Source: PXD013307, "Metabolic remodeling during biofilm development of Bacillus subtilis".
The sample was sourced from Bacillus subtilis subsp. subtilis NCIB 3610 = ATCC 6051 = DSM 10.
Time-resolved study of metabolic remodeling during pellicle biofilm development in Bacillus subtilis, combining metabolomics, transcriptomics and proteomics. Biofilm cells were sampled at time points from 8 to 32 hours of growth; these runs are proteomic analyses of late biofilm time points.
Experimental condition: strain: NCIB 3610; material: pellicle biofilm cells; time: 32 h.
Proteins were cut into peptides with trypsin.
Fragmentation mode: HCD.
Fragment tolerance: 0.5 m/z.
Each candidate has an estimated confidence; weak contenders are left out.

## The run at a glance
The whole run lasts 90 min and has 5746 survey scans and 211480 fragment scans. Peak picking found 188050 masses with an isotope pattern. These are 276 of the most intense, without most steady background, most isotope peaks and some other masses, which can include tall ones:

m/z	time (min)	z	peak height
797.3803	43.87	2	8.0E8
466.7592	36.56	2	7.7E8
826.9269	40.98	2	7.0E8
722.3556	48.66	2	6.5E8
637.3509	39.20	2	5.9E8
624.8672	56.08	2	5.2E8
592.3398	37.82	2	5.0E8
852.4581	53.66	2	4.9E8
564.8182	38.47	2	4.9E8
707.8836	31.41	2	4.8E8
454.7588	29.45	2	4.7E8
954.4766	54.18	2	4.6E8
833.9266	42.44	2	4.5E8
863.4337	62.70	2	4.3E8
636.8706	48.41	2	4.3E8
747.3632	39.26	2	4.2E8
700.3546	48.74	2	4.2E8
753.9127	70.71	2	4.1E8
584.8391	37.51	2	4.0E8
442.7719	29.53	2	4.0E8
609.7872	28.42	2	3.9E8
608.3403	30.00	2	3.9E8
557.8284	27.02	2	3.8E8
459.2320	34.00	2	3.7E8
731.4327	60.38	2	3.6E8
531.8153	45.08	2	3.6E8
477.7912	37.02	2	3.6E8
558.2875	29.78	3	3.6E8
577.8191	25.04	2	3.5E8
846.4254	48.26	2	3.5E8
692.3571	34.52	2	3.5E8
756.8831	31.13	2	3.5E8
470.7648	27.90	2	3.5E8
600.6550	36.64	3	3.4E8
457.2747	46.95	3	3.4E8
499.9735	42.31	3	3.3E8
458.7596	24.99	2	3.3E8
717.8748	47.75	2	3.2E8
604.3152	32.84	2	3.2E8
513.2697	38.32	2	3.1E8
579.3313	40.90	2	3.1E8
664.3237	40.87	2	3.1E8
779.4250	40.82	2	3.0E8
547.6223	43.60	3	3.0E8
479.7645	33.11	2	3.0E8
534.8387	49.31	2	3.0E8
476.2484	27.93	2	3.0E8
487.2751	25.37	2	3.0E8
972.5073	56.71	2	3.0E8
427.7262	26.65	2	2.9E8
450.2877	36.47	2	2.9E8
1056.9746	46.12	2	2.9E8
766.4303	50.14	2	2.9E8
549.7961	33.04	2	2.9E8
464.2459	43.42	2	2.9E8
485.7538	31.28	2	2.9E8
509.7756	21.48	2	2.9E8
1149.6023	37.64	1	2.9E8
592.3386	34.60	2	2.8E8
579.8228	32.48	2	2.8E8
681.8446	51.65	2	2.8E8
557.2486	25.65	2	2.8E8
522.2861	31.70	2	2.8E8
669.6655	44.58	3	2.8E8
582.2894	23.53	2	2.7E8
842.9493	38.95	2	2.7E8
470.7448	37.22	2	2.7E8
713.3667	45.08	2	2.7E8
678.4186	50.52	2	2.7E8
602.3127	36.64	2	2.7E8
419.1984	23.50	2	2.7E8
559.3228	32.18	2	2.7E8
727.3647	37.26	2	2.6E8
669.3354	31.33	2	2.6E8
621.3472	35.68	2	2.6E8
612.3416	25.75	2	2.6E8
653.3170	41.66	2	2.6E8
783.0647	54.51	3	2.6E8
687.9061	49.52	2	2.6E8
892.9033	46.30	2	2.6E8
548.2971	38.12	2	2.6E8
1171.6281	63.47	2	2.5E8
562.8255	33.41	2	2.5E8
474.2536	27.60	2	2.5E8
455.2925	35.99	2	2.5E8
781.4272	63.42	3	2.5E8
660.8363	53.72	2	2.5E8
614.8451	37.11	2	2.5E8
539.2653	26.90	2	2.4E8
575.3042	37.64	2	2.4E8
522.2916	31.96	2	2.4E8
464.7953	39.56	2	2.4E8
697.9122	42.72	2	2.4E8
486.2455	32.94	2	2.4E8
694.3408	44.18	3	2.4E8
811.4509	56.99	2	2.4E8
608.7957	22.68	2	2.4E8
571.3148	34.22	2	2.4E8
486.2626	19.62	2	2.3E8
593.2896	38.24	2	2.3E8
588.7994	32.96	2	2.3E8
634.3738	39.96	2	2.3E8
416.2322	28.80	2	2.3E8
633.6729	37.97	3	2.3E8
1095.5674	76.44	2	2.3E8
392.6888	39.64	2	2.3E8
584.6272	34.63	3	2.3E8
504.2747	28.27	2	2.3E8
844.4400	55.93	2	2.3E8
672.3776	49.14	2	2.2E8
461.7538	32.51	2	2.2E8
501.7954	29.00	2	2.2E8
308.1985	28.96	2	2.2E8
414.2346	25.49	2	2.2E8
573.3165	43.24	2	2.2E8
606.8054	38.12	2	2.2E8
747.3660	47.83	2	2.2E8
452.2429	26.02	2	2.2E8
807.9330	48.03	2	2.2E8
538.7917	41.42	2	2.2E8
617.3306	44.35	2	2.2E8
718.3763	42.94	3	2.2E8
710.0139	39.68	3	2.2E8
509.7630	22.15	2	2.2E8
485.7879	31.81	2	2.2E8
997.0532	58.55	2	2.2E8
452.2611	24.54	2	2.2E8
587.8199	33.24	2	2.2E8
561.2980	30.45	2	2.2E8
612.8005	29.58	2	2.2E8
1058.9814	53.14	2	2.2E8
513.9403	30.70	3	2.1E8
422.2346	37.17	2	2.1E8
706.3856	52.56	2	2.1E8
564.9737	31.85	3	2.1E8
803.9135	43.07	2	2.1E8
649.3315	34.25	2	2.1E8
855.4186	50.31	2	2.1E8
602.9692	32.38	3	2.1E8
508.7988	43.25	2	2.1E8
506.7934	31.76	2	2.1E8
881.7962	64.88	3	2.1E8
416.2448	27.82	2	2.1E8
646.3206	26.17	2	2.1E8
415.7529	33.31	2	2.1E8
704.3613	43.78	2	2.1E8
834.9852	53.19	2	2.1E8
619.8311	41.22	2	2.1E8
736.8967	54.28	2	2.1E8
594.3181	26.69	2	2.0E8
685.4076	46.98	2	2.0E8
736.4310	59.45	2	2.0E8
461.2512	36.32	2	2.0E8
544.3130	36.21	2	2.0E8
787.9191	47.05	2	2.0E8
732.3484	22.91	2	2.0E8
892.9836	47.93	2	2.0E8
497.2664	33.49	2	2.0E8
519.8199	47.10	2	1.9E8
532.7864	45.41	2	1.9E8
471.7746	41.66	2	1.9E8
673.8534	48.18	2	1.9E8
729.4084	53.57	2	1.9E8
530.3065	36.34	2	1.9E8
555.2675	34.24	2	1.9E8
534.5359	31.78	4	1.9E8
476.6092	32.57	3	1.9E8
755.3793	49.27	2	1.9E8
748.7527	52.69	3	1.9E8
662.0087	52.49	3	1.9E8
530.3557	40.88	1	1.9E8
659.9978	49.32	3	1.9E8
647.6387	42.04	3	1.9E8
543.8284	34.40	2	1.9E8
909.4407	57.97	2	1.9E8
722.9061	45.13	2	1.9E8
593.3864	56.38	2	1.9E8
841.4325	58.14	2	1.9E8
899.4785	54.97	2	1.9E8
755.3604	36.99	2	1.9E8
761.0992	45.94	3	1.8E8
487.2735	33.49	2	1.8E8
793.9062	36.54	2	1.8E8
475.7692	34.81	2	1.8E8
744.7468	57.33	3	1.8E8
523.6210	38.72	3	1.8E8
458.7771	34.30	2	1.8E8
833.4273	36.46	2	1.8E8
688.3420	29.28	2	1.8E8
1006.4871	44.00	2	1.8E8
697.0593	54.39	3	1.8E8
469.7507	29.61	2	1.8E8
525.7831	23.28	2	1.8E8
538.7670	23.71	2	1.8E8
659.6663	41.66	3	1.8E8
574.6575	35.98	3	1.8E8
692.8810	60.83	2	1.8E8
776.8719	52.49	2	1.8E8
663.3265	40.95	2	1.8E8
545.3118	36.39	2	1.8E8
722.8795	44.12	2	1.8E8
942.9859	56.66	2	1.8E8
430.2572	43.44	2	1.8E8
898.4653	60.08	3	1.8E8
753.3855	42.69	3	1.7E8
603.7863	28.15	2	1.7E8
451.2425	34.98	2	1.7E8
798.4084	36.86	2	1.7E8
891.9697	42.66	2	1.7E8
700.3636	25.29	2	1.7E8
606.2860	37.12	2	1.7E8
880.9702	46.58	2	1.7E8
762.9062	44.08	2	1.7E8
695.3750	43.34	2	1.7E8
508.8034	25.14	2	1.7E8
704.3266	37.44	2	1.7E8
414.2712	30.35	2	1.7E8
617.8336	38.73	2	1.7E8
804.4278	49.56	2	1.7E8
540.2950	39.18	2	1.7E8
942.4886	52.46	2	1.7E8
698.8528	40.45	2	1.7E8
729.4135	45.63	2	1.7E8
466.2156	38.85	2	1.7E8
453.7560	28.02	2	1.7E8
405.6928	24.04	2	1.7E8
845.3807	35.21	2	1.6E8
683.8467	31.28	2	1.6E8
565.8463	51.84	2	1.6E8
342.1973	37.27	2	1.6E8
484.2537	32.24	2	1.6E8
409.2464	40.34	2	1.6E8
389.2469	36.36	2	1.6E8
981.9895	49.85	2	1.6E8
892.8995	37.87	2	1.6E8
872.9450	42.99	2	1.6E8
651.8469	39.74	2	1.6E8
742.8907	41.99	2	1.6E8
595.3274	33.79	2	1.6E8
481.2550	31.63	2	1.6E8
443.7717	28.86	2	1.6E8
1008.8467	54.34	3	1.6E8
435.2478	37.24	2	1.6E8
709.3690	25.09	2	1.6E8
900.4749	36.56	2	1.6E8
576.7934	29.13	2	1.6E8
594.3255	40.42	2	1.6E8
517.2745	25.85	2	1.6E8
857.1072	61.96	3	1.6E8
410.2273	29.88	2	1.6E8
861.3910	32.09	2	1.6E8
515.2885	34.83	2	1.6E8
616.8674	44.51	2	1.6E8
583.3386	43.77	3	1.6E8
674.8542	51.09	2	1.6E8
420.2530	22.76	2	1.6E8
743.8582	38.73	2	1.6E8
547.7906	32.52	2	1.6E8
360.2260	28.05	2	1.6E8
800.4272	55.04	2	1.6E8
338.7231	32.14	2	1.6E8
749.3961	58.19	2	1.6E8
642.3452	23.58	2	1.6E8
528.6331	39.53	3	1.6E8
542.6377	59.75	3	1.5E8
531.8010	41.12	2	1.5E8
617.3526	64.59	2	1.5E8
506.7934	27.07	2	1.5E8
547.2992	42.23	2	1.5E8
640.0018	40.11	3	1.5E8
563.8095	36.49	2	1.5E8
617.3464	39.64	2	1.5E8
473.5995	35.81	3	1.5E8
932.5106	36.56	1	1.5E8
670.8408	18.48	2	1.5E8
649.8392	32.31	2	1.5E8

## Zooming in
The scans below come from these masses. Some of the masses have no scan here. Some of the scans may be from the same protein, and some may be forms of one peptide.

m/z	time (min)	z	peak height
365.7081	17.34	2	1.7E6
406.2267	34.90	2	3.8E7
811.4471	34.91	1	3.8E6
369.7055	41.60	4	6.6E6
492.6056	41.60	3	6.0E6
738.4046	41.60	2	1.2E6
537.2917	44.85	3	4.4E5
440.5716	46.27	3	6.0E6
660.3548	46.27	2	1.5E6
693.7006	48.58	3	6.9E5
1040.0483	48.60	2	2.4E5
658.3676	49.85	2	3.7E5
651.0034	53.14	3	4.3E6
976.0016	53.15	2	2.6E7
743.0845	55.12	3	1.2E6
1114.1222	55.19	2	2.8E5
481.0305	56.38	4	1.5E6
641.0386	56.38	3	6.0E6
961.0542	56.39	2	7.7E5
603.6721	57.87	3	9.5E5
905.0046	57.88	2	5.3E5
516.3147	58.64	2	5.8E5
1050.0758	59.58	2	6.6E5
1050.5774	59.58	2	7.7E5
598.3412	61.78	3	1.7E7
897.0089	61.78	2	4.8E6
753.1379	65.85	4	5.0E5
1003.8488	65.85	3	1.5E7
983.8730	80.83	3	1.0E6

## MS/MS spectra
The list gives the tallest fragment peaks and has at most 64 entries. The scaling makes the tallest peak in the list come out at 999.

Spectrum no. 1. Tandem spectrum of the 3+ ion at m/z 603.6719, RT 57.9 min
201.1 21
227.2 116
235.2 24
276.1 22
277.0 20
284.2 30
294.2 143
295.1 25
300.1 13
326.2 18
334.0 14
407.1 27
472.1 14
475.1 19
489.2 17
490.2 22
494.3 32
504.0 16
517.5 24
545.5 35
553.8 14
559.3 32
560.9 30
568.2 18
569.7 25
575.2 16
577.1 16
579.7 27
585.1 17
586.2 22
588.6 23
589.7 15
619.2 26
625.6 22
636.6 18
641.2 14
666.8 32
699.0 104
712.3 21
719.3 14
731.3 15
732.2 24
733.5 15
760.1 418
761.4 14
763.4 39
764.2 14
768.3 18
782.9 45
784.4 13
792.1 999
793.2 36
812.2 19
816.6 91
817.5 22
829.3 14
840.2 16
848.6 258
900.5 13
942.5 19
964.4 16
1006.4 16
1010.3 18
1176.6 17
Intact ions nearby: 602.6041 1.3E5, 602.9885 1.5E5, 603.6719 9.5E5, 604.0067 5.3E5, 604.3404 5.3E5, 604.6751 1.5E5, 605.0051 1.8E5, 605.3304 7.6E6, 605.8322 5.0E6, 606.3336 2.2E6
Leading candidate: LLGEFERPLLM(+15.99)SIFK - secure, 99%
From: 2,3-diketo-5-methylthiopentyl-1-phosphate enolase (mtnW, O31666)
Annotation: b2 227.2 | y2-H2O 276.1 | b3 284.2 | y2 294.2 | y3 407.1 | y4 494.3 | y9++ 560.9 | y10++ 625.6 | y11++ 699.0 | y12++ 763.4 | y13-H2O++ 782.9 | y13++ 792.1 | y14++ 848.6 | b8 942.5

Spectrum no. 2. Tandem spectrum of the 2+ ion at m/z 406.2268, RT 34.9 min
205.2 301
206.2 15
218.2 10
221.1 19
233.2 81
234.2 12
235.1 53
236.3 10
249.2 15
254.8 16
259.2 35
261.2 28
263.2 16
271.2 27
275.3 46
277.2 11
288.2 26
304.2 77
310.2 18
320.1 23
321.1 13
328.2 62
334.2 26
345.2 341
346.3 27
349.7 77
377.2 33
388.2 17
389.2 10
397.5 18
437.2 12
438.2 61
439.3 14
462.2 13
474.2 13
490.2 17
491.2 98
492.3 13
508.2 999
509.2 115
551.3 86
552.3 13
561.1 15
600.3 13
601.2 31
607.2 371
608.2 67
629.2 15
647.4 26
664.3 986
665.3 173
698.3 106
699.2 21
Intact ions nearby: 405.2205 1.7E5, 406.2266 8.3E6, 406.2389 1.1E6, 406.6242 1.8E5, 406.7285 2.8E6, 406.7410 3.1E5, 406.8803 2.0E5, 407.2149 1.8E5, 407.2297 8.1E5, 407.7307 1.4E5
Leading candidate: FGVYGIR - secure, 99%
From: 2,3-diketo-5-methylthiopentyl-1-phosphate enolase (mtnW, O31666)
Annotation: b2 205.2 | y2-NH3 271.2 | y2 288.2 | b3 304.2 | y3-NH3 328.2 | y3 345.2 | y4-NH3 491.2 | y4-NH3 isotope 492.3 | y4 508.2 | y4 isotope 509.2 | y5 607.2 | y5 isotope 608.2 | y6-NH3 647.4 | y6 664.3 | y6 isotope 665.3

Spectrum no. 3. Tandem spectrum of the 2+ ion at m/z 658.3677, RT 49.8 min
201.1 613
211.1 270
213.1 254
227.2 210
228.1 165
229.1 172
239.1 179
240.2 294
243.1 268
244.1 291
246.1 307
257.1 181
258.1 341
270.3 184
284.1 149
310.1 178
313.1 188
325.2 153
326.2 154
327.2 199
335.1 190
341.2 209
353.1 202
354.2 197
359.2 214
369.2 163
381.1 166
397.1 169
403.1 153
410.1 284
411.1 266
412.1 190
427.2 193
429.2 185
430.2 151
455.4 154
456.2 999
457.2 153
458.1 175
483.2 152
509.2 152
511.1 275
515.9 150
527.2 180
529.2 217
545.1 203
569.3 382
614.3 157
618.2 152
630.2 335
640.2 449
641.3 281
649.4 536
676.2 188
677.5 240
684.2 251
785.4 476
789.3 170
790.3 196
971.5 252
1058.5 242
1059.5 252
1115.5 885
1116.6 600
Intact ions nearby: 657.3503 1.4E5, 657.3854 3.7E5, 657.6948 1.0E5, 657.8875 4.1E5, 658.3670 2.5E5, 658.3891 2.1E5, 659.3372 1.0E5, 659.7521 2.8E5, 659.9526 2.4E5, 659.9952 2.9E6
Leading candidate: TVGSWTDLPLVK - secure, 99%
From: 2,3-diketo-5-methylthiopentyl-1-phosphate enolase (mtnW, O31666)
Annotation: b2 201.1 | y2-NH3 229.1 | b3-H2O 240.2 | y2 246.1 | b3 258.1 | y3-H2O 341.2 | y3 359.2 | y4 456.2 | y4 isotope 457.2 | y5 569.3 | b6-H2O 614.3 | p-H2O++ 649.4 | y6 684.2 | y7 785.4 | y8 971.5 | y9 1058.5 | y10 1115.5 | y10 isotope 1116.6

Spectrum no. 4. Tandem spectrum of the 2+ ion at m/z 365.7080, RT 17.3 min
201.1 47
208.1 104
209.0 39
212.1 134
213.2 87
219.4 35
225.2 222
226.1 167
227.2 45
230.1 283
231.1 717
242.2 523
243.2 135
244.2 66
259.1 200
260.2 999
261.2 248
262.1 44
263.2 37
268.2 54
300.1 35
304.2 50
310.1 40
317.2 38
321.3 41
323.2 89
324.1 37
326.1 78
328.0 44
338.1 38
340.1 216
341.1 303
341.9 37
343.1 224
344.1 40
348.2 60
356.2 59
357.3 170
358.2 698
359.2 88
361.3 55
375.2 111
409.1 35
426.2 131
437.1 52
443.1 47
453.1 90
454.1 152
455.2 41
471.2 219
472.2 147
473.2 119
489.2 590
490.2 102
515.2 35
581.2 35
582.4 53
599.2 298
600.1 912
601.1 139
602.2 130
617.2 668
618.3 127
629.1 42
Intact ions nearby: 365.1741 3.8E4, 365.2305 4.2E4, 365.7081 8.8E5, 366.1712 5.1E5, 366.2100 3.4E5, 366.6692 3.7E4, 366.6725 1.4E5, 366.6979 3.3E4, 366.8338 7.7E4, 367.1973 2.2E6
Leading candidate: none found

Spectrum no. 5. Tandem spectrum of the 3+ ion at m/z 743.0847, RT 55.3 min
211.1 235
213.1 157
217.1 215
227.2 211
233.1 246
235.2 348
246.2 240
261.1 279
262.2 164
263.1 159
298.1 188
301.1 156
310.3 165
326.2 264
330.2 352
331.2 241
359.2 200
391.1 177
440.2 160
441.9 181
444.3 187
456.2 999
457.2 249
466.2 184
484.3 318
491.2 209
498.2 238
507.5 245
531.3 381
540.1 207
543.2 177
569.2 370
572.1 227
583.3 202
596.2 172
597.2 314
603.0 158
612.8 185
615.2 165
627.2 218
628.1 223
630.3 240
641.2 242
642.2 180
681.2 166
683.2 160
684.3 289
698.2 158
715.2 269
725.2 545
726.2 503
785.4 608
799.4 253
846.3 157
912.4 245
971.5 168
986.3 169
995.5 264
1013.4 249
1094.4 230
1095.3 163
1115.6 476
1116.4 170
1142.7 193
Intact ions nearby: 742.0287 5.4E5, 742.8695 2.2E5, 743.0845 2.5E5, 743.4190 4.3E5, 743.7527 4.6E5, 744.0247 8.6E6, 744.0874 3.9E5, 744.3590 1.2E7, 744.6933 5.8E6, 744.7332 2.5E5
Relative to scan 3, this peptide measures about 911.51 Da heavier. Shared peaks include that scan's y2, y3, y4, y5, y6, y7, y8 and y10.
Leading candidate: KAEQIATGLTVGSWTDLPLVK - secure, 99%
From: 2,3-diketo-5-methylthiopentyl-1-phosphate enolase (mtnW, O31666)
Annotation: y2 246.2 | a3 301.1 | y3 359.2 | y4 456.2 | b10-H2O++ 498.2 | b10++ 507.5 | y5 569.2 | b6 641.2 | y6 684.3 | y7 785.4 | b8 799.4 | b9 912.4 | y8 971.5 | b10-H2O 995.5 | b10 1013.4 | y10 1115.6

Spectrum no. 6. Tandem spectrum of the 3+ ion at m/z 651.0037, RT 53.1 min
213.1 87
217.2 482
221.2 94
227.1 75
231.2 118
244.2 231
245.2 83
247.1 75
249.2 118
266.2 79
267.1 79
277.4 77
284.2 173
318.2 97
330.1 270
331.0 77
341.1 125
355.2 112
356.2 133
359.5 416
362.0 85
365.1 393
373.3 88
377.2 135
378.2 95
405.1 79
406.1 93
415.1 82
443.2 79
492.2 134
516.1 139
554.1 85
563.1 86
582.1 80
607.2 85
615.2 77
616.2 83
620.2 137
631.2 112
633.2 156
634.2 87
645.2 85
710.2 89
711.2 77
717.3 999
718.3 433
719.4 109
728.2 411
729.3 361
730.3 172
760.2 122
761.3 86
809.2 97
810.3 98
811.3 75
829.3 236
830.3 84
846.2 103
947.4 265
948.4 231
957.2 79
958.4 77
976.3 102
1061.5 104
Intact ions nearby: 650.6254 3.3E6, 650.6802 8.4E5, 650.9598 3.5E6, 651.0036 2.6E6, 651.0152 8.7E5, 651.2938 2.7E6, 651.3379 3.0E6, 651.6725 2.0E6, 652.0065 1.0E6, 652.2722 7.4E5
Leading candidate: SELLATYLLTEPGADTEK - secure, 99%
From: 2,3-diketo-5-methylthiopentyl-1-phosphate enolase (mtnW, O31666)
Annotation: b2 217.2 | b3 330.1 | y7++ 359.5 | y3 377.2 | b4 443.2 | y4 492.2 | y5 563.1 | b6 615.2 | y6 620.2 | p-H2O+++ 645.2 | y7 717.3 | y7 isotope 718.3 | y8-NH3 or b16-H2O++ 829.3 | y8 846.2 | y9 947.4

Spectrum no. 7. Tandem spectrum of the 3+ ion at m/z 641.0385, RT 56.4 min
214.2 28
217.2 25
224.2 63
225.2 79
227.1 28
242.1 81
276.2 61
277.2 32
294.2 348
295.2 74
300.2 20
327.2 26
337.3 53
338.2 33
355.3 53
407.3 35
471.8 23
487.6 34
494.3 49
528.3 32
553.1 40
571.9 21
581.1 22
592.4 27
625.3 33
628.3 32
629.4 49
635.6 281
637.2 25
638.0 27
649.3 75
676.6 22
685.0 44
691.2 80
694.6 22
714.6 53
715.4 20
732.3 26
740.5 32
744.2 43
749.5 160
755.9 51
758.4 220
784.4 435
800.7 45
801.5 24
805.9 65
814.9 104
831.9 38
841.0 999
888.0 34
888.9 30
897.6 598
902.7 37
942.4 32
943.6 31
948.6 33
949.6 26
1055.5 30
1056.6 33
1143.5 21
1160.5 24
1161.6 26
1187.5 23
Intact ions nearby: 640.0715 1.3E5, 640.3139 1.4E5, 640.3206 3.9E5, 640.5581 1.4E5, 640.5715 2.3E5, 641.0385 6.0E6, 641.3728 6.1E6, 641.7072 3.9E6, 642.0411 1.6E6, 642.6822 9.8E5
Against scan 1, the neutral mass is about 112.10 Da heavier. Shared peaks include that scan's y2, y3 and y4.
Leading candidate: KLLGEFERPLLMSIFK - secure, 99%
From: 2,3-diketo-5-methylthiopentyl-1-phosphate enolase (mtnW, O31666)
Annotation: a2 214.2 | b2-H2O 224.2 | b2-NH3 225.2 | b2 242.1 | y2-H2O 276.2 | y2 294.2 | a3 327.2 | b3-H2O 337.3 | b3 355.3 | y3 407.3 | y4 494.3 | y5 625.3 | y11++ 691.2 | b12++ 714.6 | b13++ 758.4 | y13++ 784.4 | b14++ 814.9 | y8 948.6

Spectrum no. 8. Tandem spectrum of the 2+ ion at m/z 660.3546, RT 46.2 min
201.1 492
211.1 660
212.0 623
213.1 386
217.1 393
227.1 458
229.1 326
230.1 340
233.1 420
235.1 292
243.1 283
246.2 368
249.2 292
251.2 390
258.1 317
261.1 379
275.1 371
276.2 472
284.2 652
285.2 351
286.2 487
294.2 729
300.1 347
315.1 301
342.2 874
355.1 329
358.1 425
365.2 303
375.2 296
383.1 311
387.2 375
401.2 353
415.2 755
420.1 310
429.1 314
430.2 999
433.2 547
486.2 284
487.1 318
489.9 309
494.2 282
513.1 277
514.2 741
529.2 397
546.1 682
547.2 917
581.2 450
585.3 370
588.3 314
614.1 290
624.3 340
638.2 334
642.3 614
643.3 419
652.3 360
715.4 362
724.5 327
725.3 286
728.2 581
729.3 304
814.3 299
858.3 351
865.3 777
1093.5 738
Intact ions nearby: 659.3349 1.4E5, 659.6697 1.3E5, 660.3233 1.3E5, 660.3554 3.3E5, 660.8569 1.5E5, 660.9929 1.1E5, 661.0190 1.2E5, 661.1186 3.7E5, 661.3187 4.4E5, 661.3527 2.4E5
Leading candidate: LIDLHFSEAFK - secure, 99%
From: 2,3-diketo-5-methylthiopentyl-1-phosphate enolase (mtnW, O31666)
Annotation: b2 227.1 | y2 294.2 | b3 342.2 | y3 365.2 | y7++ 433.2 | y8++ 489.9 | y4 494.2 | y9++ 547.2 | y5 581.2 | y6 728.2 | y6 isotope 729.3 | y7 865.3 | y9 1093.5

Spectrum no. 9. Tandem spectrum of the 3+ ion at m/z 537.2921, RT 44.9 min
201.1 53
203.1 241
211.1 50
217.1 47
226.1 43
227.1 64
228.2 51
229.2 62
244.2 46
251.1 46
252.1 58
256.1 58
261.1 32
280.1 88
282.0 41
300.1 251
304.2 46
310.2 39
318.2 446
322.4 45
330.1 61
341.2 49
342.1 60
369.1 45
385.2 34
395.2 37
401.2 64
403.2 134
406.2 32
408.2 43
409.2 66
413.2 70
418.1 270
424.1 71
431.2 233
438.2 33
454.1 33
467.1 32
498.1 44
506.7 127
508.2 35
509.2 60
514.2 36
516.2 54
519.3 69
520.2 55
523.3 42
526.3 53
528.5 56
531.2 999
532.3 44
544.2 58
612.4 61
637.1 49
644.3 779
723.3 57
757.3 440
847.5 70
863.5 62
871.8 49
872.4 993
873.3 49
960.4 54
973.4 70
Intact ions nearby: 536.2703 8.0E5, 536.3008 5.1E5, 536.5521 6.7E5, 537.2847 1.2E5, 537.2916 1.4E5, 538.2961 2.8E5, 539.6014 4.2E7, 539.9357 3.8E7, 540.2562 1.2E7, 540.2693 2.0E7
Leading candidate: no peptide assigned

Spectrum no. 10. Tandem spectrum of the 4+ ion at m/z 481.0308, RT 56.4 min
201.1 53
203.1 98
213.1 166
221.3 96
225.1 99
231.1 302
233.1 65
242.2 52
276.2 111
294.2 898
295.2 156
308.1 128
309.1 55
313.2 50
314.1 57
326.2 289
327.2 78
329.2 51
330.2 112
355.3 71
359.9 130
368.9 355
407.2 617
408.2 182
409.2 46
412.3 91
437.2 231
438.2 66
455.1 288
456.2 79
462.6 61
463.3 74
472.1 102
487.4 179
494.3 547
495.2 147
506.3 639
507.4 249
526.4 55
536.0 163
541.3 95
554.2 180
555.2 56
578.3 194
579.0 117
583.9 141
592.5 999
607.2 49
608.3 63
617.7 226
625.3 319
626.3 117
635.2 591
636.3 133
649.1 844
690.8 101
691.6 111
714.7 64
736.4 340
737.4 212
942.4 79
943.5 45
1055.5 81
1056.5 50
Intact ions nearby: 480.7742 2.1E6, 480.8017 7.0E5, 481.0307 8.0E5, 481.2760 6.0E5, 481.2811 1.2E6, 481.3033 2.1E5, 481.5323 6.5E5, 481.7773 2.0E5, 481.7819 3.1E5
The same neutral mass as scan 7, at another charge and at about the same time. Shared peaks include that scan's b2, b3, b12++, y2, y3, y4, y5 and y11++.
Leading candidate: KLLGEFERPLLMSIFK - secure, 99%
From: 2,3-diketo-5-methylthiopentyl-1-phosphate enolase (mtnW, O31666)
Annotation: b2-NH3 225.1 | b2 242.2 | y2-H2O 276.2 | y2 294.2 | y5++ 313.2 | b3 355.3 | y9+++ 368.9 | y3 407.2 | y3 isotope 408.2 | b4 412.3 | b8++ 487.4 | y4 494.3 | y4 isotope 495.2 | b9++ 536.0 | b5 541.3 | b10++ or b15+++ 592.5 | y5-H2O 607.2 | y10++ 617.7 | y5 625.3 | y5 isotope 626.3 | b11++ 649.1 | y11++ 690.8 | b12++ 714.7

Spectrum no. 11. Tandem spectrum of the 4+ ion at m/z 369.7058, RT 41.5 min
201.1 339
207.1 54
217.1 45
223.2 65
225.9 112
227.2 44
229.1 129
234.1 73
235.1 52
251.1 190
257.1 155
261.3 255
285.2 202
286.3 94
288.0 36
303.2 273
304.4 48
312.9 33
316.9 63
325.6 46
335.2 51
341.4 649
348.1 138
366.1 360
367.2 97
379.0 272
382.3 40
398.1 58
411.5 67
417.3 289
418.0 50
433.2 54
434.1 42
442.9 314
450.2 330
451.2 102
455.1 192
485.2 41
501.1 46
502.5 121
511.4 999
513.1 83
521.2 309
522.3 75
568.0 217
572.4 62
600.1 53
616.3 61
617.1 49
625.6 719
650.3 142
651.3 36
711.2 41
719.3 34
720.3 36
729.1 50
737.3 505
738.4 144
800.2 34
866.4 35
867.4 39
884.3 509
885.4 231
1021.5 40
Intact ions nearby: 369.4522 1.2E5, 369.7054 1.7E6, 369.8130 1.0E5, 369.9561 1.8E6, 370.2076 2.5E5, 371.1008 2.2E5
Against scan 8, this peptide measures about 156.10 Da heavier. The peaks in common include that scan's b2. Shifted by that mass: that scan's y2 to 450.2 (y3 here), y3 to 521.2 (y4 here), y4 to 650.3 (y5 here), y5 to 737.3 (y6 here), y6 to 884.3 (y7 here).
Leading candidate: LIDLHFSEAFKR - secure, 99%
From: 2,3-diketo-5-methylthiopentyl-1-phosphate enolase (mtnW, O31666)
Annotation: y3++ 225.9 | b2 227.2 | y4++ 261.3 | y2-H2O 285.2 | y2 303.2 | y8+++ 341.4 | y9+++ 379.0 | y10+++ 417.3 | y7++ 442.9 | y3 450.2 | y3 isotope 451.2 | y11+++ or b4 455.1 | y8++ 511.4 | y4 521.2 | y4 isotope 522.3 | y9++ 568.0 | y10-H2O++ 616.3 | y10++ 625.6 | y5 650.3 | y6-H2O 719.3 | y6-NH3 720.3 | y6 737.3 | y6 isotope 738.4 | y7-H2O 866.4 | y7-NH3 867.4 | y7 884.3 | y7 isotope 885.4 | y8 1021.5

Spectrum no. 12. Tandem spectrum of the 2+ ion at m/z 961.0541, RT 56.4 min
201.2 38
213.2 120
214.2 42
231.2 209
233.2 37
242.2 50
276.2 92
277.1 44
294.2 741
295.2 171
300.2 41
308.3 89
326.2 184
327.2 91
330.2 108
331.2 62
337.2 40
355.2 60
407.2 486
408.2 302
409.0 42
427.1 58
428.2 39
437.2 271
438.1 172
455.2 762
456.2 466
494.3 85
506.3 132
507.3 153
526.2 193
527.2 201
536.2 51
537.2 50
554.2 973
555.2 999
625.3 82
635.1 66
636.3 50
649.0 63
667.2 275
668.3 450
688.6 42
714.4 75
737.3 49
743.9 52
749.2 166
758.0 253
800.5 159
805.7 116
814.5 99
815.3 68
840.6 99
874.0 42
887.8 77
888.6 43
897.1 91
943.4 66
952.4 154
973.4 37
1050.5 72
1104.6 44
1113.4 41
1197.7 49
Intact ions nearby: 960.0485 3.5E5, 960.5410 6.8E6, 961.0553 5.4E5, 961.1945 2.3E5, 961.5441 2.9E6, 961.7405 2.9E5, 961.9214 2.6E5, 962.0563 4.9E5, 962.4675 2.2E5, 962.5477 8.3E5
Same neutral mass as scan 7, in a different charge state and at about the same time. The peaks in common include scan 7's b2, b3, b13++, b14++, y2, y3, y4 and y5.
Leading candidate: KLLGEFERPLLMSIFK - secure, 99%
From: 2,3-diketo-5-methylthiopentyl-1-phosphate enolase (mtnW, O31666)
Annotation: b2 242.2 | y2-H2O 276.2 | y2 294.2 | b3-H2O 337.2 | b3 355.2 | y3 407.2 | y4 494.3 | y5 625.3 | b6 688.6 | b13++ 758.0 | b7-NH3 800.5 | b14++ 814.5 | y14++ 840.6 | y15++ 897.1 | b8 973.4 | y9 1104.6

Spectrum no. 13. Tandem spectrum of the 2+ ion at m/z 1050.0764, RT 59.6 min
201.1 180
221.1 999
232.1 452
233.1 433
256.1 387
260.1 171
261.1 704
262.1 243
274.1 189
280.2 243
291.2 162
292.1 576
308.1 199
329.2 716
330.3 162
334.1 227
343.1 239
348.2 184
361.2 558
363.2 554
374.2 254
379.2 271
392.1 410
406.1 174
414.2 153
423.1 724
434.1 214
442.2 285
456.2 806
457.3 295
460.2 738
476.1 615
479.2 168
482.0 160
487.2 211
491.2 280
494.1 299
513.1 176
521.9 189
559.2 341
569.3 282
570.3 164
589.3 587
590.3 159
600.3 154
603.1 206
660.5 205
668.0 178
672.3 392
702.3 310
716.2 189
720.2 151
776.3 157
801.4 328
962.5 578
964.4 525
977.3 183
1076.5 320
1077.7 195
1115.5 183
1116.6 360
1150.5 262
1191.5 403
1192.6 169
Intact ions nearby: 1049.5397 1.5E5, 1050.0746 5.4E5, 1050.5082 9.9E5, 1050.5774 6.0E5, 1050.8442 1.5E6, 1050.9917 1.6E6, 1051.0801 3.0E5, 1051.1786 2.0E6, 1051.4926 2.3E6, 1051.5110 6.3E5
Relative to scan 5, the neutral mass is about 128.09 Da lighter. Recurring here: scan 5's y4, y5 and y10. Moved by the same mass: scan 5's b6 to 513.1 (b5 here).
Leading candidate: AEQIATGLTVGSWTDLPLVK - favoured, 70%
From: 2,3-diketo-5-methylthiopentyl-1-phosphate enolase (mtnW, O31666), if the peptide is right
Annotation: b2 201.1 | b3 329.2 | a4 414.2 | b4 442.2 | y4 456.2 | y4 isotope 457.3 | b5 513.1 | y5 569.3 | y10 1115.5

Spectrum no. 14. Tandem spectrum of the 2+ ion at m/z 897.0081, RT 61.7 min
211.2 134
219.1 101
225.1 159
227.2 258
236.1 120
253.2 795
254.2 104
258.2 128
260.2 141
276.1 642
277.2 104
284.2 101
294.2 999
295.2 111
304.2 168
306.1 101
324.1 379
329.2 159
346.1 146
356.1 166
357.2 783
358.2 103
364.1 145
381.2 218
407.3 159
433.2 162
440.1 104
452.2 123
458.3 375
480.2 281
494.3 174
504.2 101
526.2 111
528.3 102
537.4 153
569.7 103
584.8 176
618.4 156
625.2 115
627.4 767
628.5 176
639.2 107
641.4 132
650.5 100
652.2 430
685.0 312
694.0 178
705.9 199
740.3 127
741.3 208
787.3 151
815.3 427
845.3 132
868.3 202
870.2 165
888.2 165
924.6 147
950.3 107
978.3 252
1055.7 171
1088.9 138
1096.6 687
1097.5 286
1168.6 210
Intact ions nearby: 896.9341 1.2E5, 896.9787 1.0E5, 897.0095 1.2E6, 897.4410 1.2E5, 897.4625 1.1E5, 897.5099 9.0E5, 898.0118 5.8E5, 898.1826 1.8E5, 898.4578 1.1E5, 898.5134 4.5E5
Against scan 1, this peptide measures about 15.99 Da lighter. Recurring here: that scan's b2, b3, y2, y3 and y4.
Leading candidate: LLGEFERPLLMSIFK - secure, 99%
From: 2,3-diketo-5-methylthiopentyl-1-phosphate enolase (mtnW, O31666)
Annotation: b2 227.2 | y2-H2O 276.1 | b3 284.2 | y2 294.2 | y3 407.3 | y4 494.3 | y5 625.2 | b7 845.3 | p-H2O++ 888.2 | b8-H2O 924.6 | b9 1055.7 | b10 1168.6

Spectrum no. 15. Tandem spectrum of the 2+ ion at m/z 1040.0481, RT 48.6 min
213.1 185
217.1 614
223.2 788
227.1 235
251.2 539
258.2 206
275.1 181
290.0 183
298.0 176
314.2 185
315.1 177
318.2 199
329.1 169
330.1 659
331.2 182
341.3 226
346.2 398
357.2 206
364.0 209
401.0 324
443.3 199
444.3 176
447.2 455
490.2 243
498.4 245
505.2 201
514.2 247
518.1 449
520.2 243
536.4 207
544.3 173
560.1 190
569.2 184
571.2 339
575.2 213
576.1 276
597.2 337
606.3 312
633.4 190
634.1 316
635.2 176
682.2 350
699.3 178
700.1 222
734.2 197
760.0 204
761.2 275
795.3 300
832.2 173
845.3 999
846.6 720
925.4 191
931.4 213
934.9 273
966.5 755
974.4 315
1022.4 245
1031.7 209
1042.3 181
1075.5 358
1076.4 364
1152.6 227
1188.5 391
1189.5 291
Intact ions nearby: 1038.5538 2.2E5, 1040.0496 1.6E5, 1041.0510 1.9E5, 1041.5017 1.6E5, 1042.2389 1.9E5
Relative to scan 6, the neutral mass is about 128.09 Da heavier. Recurring here: scan 6's b2, b3 and b4. Moved by the same mass: that scan's y3 to 505.2 (y4 here), y7 to 845.3 (y8 here), y8 to 974.4 (y9 here), y9 to 1075.5 (y10 here).
Leading candidate: SELLATYLLTEPGADTEKK - secure, 99%
From: 2,3-diketo-5-methylthiopentyl-1-phosphate enolase (mtnW, O31666)
Annotation: b2 217.1 | y2 275.1 | b3 330.1 | b4 443.3 | y4 505.2 | b5 514.2 | b6-H2O 597.2 | y8 845.3 | y9 974.4 | y10 1075.5 | y11 1188.5 | y11 isotope 1189.5

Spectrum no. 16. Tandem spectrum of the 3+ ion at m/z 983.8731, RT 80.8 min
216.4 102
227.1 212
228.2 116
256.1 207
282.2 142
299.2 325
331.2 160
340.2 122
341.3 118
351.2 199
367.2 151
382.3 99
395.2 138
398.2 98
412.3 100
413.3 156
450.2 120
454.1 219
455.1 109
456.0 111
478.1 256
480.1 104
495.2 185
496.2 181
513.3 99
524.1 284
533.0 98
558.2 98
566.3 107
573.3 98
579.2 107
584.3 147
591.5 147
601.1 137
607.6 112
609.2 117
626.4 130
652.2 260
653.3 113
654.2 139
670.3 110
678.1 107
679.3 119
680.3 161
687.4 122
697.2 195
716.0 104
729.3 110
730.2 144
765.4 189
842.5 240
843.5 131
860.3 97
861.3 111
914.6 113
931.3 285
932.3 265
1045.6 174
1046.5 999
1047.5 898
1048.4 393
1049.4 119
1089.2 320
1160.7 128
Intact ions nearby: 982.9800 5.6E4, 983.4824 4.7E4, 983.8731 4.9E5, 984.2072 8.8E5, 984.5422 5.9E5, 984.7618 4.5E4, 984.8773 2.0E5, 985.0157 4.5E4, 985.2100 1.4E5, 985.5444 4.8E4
Leading candidate: QAVITIAYPEINFSQDIPALLTTVFGK - probable, 90%
From: 2,3-diketo-5-methylthiopentyl-1-phosphate enolase (mtnW, O31666)
Annotation: b3-NH3 282.2 | b3 299.2 | y3 351.2 | b4-NH3 395.2 | b4 412.3 | y4 450.2 | b5-H2O 495.2 | b5 513.3 | b6 626.4 | y6 652.2 | y6 isotope 653.3 | b7-H2O 679.3 | b7-NH3 680.3 | b7 697.2 | y7 765.4 | b8-H2O 842.5 | b8-H2O isotope 843.5 | b8 860.3 | y19++ 1045.6 | y10 1046.5

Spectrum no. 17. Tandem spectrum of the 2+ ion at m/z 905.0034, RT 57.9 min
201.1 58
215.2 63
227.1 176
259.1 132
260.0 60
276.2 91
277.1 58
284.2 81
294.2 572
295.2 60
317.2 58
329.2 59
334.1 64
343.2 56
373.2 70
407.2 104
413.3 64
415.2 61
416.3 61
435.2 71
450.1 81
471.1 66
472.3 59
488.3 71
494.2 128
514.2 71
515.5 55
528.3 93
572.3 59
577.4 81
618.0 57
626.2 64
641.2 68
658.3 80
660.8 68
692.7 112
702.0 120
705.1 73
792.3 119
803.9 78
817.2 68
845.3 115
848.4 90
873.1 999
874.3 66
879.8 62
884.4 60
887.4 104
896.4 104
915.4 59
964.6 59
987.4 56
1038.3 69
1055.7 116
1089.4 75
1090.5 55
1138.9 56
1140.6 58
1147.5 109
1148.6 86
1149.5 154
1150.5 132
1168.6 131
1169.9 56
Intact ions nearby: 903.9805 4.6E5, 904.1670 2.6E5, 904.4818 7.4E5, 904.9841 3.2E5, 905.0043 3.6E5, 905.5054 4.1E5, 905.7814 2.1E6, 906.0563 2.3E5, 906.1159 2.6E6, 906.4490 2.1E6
Same neutral mass as scan 1, at another charge and at about the same time. Recurring here: scan 1's b2, b3, y2, y3, y4 and y14++.
Leading candidate: LLGEFERPLLM(+15.99)SIFK - secure, 99%
From: 2,3-diketo-5-methylthiopentyl-1-phosphate enolase (mtnW, O31666)
Annotation: b2 227.1 | y2-H2O 276.2 | b3 284.2 | y2 294.2 | y3 407.2 | b4 413.3 | y4 494.2 | b9++ 528.3 | y5 641.2 | b12++ 702.0 | y14++ 848.4 | y8 964.6 | b9 1055.7 | b10 1168.6

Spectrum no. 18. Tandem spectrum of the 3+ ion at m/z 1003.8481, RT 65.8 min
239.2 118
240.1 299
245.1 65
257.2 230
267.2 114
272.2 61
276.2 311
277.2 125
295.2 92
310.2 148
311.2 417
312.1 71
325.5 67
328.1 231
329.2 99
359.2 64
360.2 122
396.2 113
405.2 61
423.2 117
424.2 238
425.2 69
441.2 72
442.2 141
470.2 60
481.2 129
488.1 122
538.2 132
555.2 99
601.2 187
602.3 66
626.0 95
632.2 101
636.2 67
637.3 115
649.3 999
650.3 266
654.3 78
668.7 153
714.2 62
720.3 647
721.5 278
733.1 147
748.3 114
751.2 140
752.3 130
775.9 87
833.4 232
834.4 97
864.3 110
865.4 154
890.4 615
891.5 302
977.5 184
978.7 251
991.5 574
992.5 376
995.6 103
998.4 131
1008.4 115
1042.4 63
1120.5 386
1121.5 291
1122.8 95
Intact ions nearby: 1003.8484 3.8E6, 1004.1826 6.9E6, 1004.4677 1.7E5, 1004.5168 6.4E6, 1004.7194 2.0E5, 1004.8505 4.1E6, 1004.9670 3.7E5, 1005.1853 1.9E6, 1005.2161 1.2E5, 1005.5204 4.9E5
Leading candidate: QQALGGVDLIKDDEIFFETGLAPFETR - secure, 99%
From: 2,3-diketo-5-methylthiopentyl-1-phosphate enolase (mtnW, O31666)
Annotation: b2-H2O 239.2 | b2-NH3 240.1 | b2 257.2 | y2 276.2 | b3-NH3 311.2 | b3 328.1 | y3 405.2 | b4-H2O 423.2 | b4-NH3 424.2 | b4-NH3 isotope 425.2 | b4 441.2 | a5 470.2 | b5-NH3 481.2 | b6 555.2 | b7-H2O 636.2 | b7-NH3 637.3 | y5 649.3 | y5 isotope 650.3 | b7 654.3 | y6 720.3 | y6 isotope 721.5 | b14-H2O++ 733.1 | y7 833.4 | y7 isotope 834.4 | b9-H2O 864.3 | y8 890.4 | y8 isotope 891.5 | b10-H2O 977.5 | y9 991.5 | y9 isotope 992.5 | b10 995.6 | y10 1120.5 | y10 isotope 1121.5

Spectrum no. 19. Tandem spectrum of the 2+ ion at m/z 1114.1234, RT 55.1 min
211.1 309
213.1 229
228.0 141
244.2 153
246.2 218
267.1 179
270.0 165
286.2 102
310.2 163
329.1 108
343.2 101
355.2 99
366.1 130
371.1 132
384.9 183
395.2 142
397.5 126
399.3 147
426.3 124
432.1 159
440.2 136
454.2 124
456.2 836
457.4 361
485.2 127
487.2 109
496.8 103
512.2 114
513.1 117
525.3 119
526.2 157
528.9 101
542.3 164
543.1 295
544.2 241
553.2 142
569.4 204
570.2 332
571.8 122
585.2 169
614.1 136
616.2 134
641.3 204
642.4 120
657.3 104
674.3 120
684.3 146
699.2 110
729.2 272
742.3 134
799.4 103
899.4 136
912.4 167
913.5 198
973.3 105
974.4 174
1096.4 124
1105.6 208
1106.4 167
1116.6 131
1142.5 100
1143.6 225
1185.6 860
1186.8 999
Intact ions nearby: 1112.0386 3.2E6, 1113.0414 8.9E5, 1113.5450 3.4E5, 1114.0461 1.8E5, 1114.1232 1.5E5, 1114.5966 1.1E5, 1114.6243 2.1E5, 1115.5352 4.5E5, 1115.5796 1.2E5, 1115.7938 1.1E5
The same neutral mass as scan 5, at another charge and at about the same time. Shared peaks include that scan's b6, b8, b9, y2, y4, y5 and y6.
Leading candidate: KAEQIATGLTVGSWTDLPLVK - secure, 99%
From: 2,3-diketo-5-methylthiopentyl-1-phosphate enolase (mtnW, O31666)
Annotation: y2 246.2 | b3 329.1 | b4-NH3 440.2 | y4 456.2 | a5 542.3 | b5-NH3 553.2 | y5 569.4 | b5 570.2 | b6 641.3 | y6 684.3 | b7 742.3 | b8 799.4 | b9 912.4

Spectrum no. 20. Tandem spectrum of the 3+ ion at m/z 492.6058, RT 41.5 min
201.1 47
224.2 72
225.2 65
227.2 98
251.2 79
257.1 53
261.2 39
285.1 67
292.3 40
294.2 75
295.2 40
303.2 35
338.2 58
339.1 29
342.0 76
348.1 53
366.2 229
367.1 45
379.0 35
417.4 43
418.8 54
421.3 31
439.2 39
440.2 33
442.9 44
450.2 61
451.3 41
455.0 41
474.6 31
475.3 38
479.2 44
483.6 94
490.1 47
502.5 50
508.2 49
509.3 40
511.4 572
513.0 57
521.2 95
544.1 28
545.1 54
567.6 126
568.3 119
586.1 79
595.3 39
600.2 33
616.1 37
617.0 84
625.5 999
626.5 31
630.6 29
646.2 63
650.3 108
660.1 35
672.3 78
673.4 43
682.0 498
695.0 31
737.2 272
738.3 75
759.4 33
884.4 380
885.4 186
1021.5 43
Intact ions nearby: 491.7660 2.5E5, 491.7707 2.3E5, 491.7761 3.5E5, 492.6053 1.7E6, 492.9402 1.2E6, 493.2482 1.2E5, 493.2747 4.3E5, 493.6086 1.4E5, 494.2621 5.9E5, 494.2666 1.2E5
The same neutral mass as scan 11, in a different charge state and at about the same time. Recurring here: scan 11's y4, y5, y6, y7, y8, y8++, y9++ and y10++.
Leading candidate: LIDLHFSEAFKR - secure, 99%
From: 2,3-diketo-5-methylthiopentyl-1-phosphate enolase (mtnW, O31666)
Annotation: b2 227.2 | y2-H2O 285.1 | y2 303.2 | y3 450.2 | y8++ 511.4 | y4 521.2 | y9++ 567.6 | y10-NH3++ 617.0 | y10++ 625.5 | y5 650.3 | y11++ 682.0 | y6 737.2 | y6 isotope 738.3 | y7 884.4 | y7 isotope 885.4 | y8 1021.5

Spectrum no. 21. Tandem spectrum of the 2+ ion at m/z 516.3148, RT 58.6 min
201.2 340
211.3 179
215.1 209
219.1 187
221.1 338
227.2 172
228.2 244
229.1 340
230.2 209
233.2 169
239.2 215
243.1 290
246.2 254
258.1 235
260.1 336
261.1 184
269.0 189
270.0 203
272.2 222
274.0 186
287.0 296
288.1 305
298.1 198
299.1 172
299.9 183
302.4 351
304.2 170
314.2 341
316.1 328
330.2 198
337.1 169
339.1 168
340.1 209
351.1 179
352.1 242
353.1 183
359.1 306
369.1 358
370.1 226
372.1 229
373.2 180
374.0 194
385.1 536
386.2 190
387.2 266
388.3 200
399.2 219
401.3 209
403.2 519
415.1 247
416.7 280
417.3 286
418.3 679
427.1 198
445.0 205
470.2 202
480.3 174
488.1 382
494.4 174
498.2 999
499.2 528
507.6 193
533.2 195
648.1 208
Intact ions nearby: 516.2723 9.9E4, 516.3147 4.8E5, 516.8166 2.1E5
Leading candidate: no peptide assigned

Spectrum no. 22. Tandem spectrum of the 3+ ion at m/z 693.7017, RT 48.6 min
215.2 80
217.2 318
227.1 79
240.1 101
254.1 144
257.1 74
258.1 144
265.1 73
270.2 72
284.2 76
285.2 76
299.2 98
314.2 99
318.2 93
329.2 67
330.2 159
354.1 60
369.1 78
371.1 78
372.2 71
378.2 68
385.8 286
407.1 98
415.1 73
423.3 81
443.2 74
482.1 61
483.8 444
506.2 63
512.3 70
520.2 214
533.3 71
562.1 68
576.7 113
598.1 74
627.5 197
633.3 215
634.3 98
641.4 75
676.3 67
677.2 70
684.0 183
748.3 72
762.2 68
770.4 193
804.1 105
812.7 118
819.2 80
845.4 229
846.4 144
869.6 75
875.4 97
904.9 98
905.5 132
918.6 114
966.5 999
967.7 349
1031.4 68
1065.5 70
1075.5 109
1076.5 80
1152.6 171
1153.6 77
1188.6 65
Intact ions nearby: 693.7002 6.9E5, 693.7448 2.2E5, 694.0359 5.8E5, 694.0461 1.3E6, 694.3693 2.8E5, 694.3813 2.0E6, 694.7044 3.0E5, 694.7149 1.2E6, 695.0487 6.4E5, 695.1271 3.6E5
Same neutral mass as scan 15, in a different charge state and at about the same time. Recurring here: that scan's b2, b3, b4, y8, y10 and y11.
Leading candidate: SELLATYLLTEPGADTEKK - probable, 90%
From: 2,3-diketo-5-methylthiopentyl-1-phosphate enolase (mtnW, O31666)
Annotation: b2 217.2 | y2-H2O 257.1 | y2-NH3 or b5++ 258.1 | b3 330.2 | y8++ 423.3 | b4 443.2 | y7 748.3 | y15++ 819.2 | y8 845.4 | y8 isotope 846.4 | y16++ 875.4 | b18++ 966.5 | y10 1075.5 | y10 isotope 1076.5 | y11 1188.6

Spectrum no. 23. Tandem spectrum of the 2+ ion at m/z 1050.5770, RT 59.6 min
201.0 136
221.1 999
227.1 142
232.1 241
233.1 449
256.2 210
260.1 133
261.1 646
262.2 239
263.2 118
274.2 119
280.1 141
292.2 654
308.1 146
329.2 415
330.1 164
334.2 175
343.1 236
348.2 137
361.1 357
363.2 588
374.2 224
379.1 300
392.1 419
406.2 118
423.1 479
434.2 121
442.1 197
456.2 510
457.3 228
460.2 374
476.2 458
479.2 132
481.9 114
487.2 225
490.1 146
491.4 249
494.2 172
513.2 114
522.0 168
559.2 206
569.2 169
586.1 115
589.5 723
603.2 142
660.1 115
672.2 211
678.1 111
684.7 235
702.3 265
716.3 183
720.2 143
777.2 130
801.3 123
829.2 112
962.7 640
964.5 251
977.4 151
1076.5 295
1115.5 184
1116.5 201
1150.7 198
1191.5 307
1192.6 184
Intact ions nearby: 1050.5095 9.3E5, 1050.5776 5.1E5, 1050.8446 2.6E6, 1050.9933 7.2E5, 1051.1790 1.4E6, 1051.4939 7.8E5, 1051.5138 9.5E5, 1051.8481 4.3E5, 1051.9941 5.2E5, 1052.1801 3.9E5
Leading candidate: AEQIATGLTVGSWTDLPLVK as its M+1 isotope - favoured, 80%
From: 2,3-diketo-5-methylthiopentyl-1-phosphate enolase (mtnW, O31666), if the peptide is right
Annotation: b2 201.0 | b3 329.2 | b4 442.1 | y4 456.2 | b5 513.2 | y5 569.2 | y10 1115.5

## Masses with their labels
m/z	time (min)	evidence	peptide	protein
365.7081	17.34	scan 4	not assigned	-
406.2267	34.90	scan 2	FGVYGIR	mtnW
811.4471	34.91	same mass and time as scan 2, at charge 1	FGVYGIR	mtnW
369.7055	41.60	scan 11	LIDLHFSEAFKR	mtnW
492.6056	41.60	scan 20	LIDLHFSEAFKR	mtnW
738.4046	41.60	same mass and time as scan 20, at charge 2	LIDLHFSEAFKR	mtnW
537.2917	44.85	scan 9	not assigned	-
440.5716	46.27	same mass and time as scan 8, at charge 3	LIDLHFSEAFK	mtnW
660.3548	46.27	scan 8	LIDLHFSEAFK	mtnW
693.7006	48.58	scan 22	SELLATYLLTEPGADTEKK	mtnW
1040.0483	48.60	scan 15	SELLATYLLTEPGADTEKK	mtnW
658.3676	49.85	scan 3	TVGSWTDLPLVK	mtnW
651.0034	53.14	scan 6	SELLATYLLTEPGADTEK	mtnW
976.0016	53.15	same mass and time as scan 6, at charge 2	SELLATYLLTEPGADTEK	mtnW
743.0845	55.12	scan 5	KAEQIATGLTVGSWTDLPLVK	mtnW
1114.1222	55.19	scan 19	KAEQIATGLTVGSWTDLPLVK	mtnW
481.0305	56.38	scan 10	KLLGEFERPLLMSIFK	mtnW
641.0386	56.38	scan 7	KLLGEFERPLLMSIFK	mtnW
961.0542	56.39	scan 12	KLLGEFERPLLMSIFK	mtnW
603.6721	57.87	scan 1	LLGEFERPLLM(+15.99)SIFK	mtnW
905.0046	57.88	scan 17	LLGEFERPLLM(+15.99)SIFK	mtnW
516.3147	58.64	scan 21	not assigned	-
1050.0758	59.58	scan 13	AEQIATGLTVGSWTDLPLVK (uncertain)	mtnW, if the peptide is right
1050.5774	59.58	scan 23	AEQIATGLTVGSWTDLPLVK as its M+1 isotope (uncertain)	mtnW, if the peptide is right
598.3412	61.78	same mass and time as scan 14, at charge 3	LLGEFERPLLMSIFK	mtnW
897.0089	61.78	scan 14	LLGEFERPLLMSIFK	mtnW
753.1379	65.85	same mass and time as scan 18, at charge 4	QQALGGVDLIKDDEIFFETGLAPFETR	mtnW
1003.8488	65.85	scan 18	QQALGGVDLIKDDEIFFETGLAPFETR	mtnW
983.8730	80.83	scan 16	QAVITIAYPEINFSQDIPALLTTVFGK	mtnW

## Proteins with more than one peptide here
- Scans 1, 2, 3, 5, 6, 7, 8, 10, 11, 12, 14, 15, 16, 17, 18, 19, 20 and 22: 11 peptides of 2,3-diketo-5-methylthiopentyl-1-phosphate enolase (mtnW, O31666). These scans cover residues 2-40, 66-92, 101-112, 119-141 and 157-183 of its 405 residues. Scans 13 and 23 may belong here too.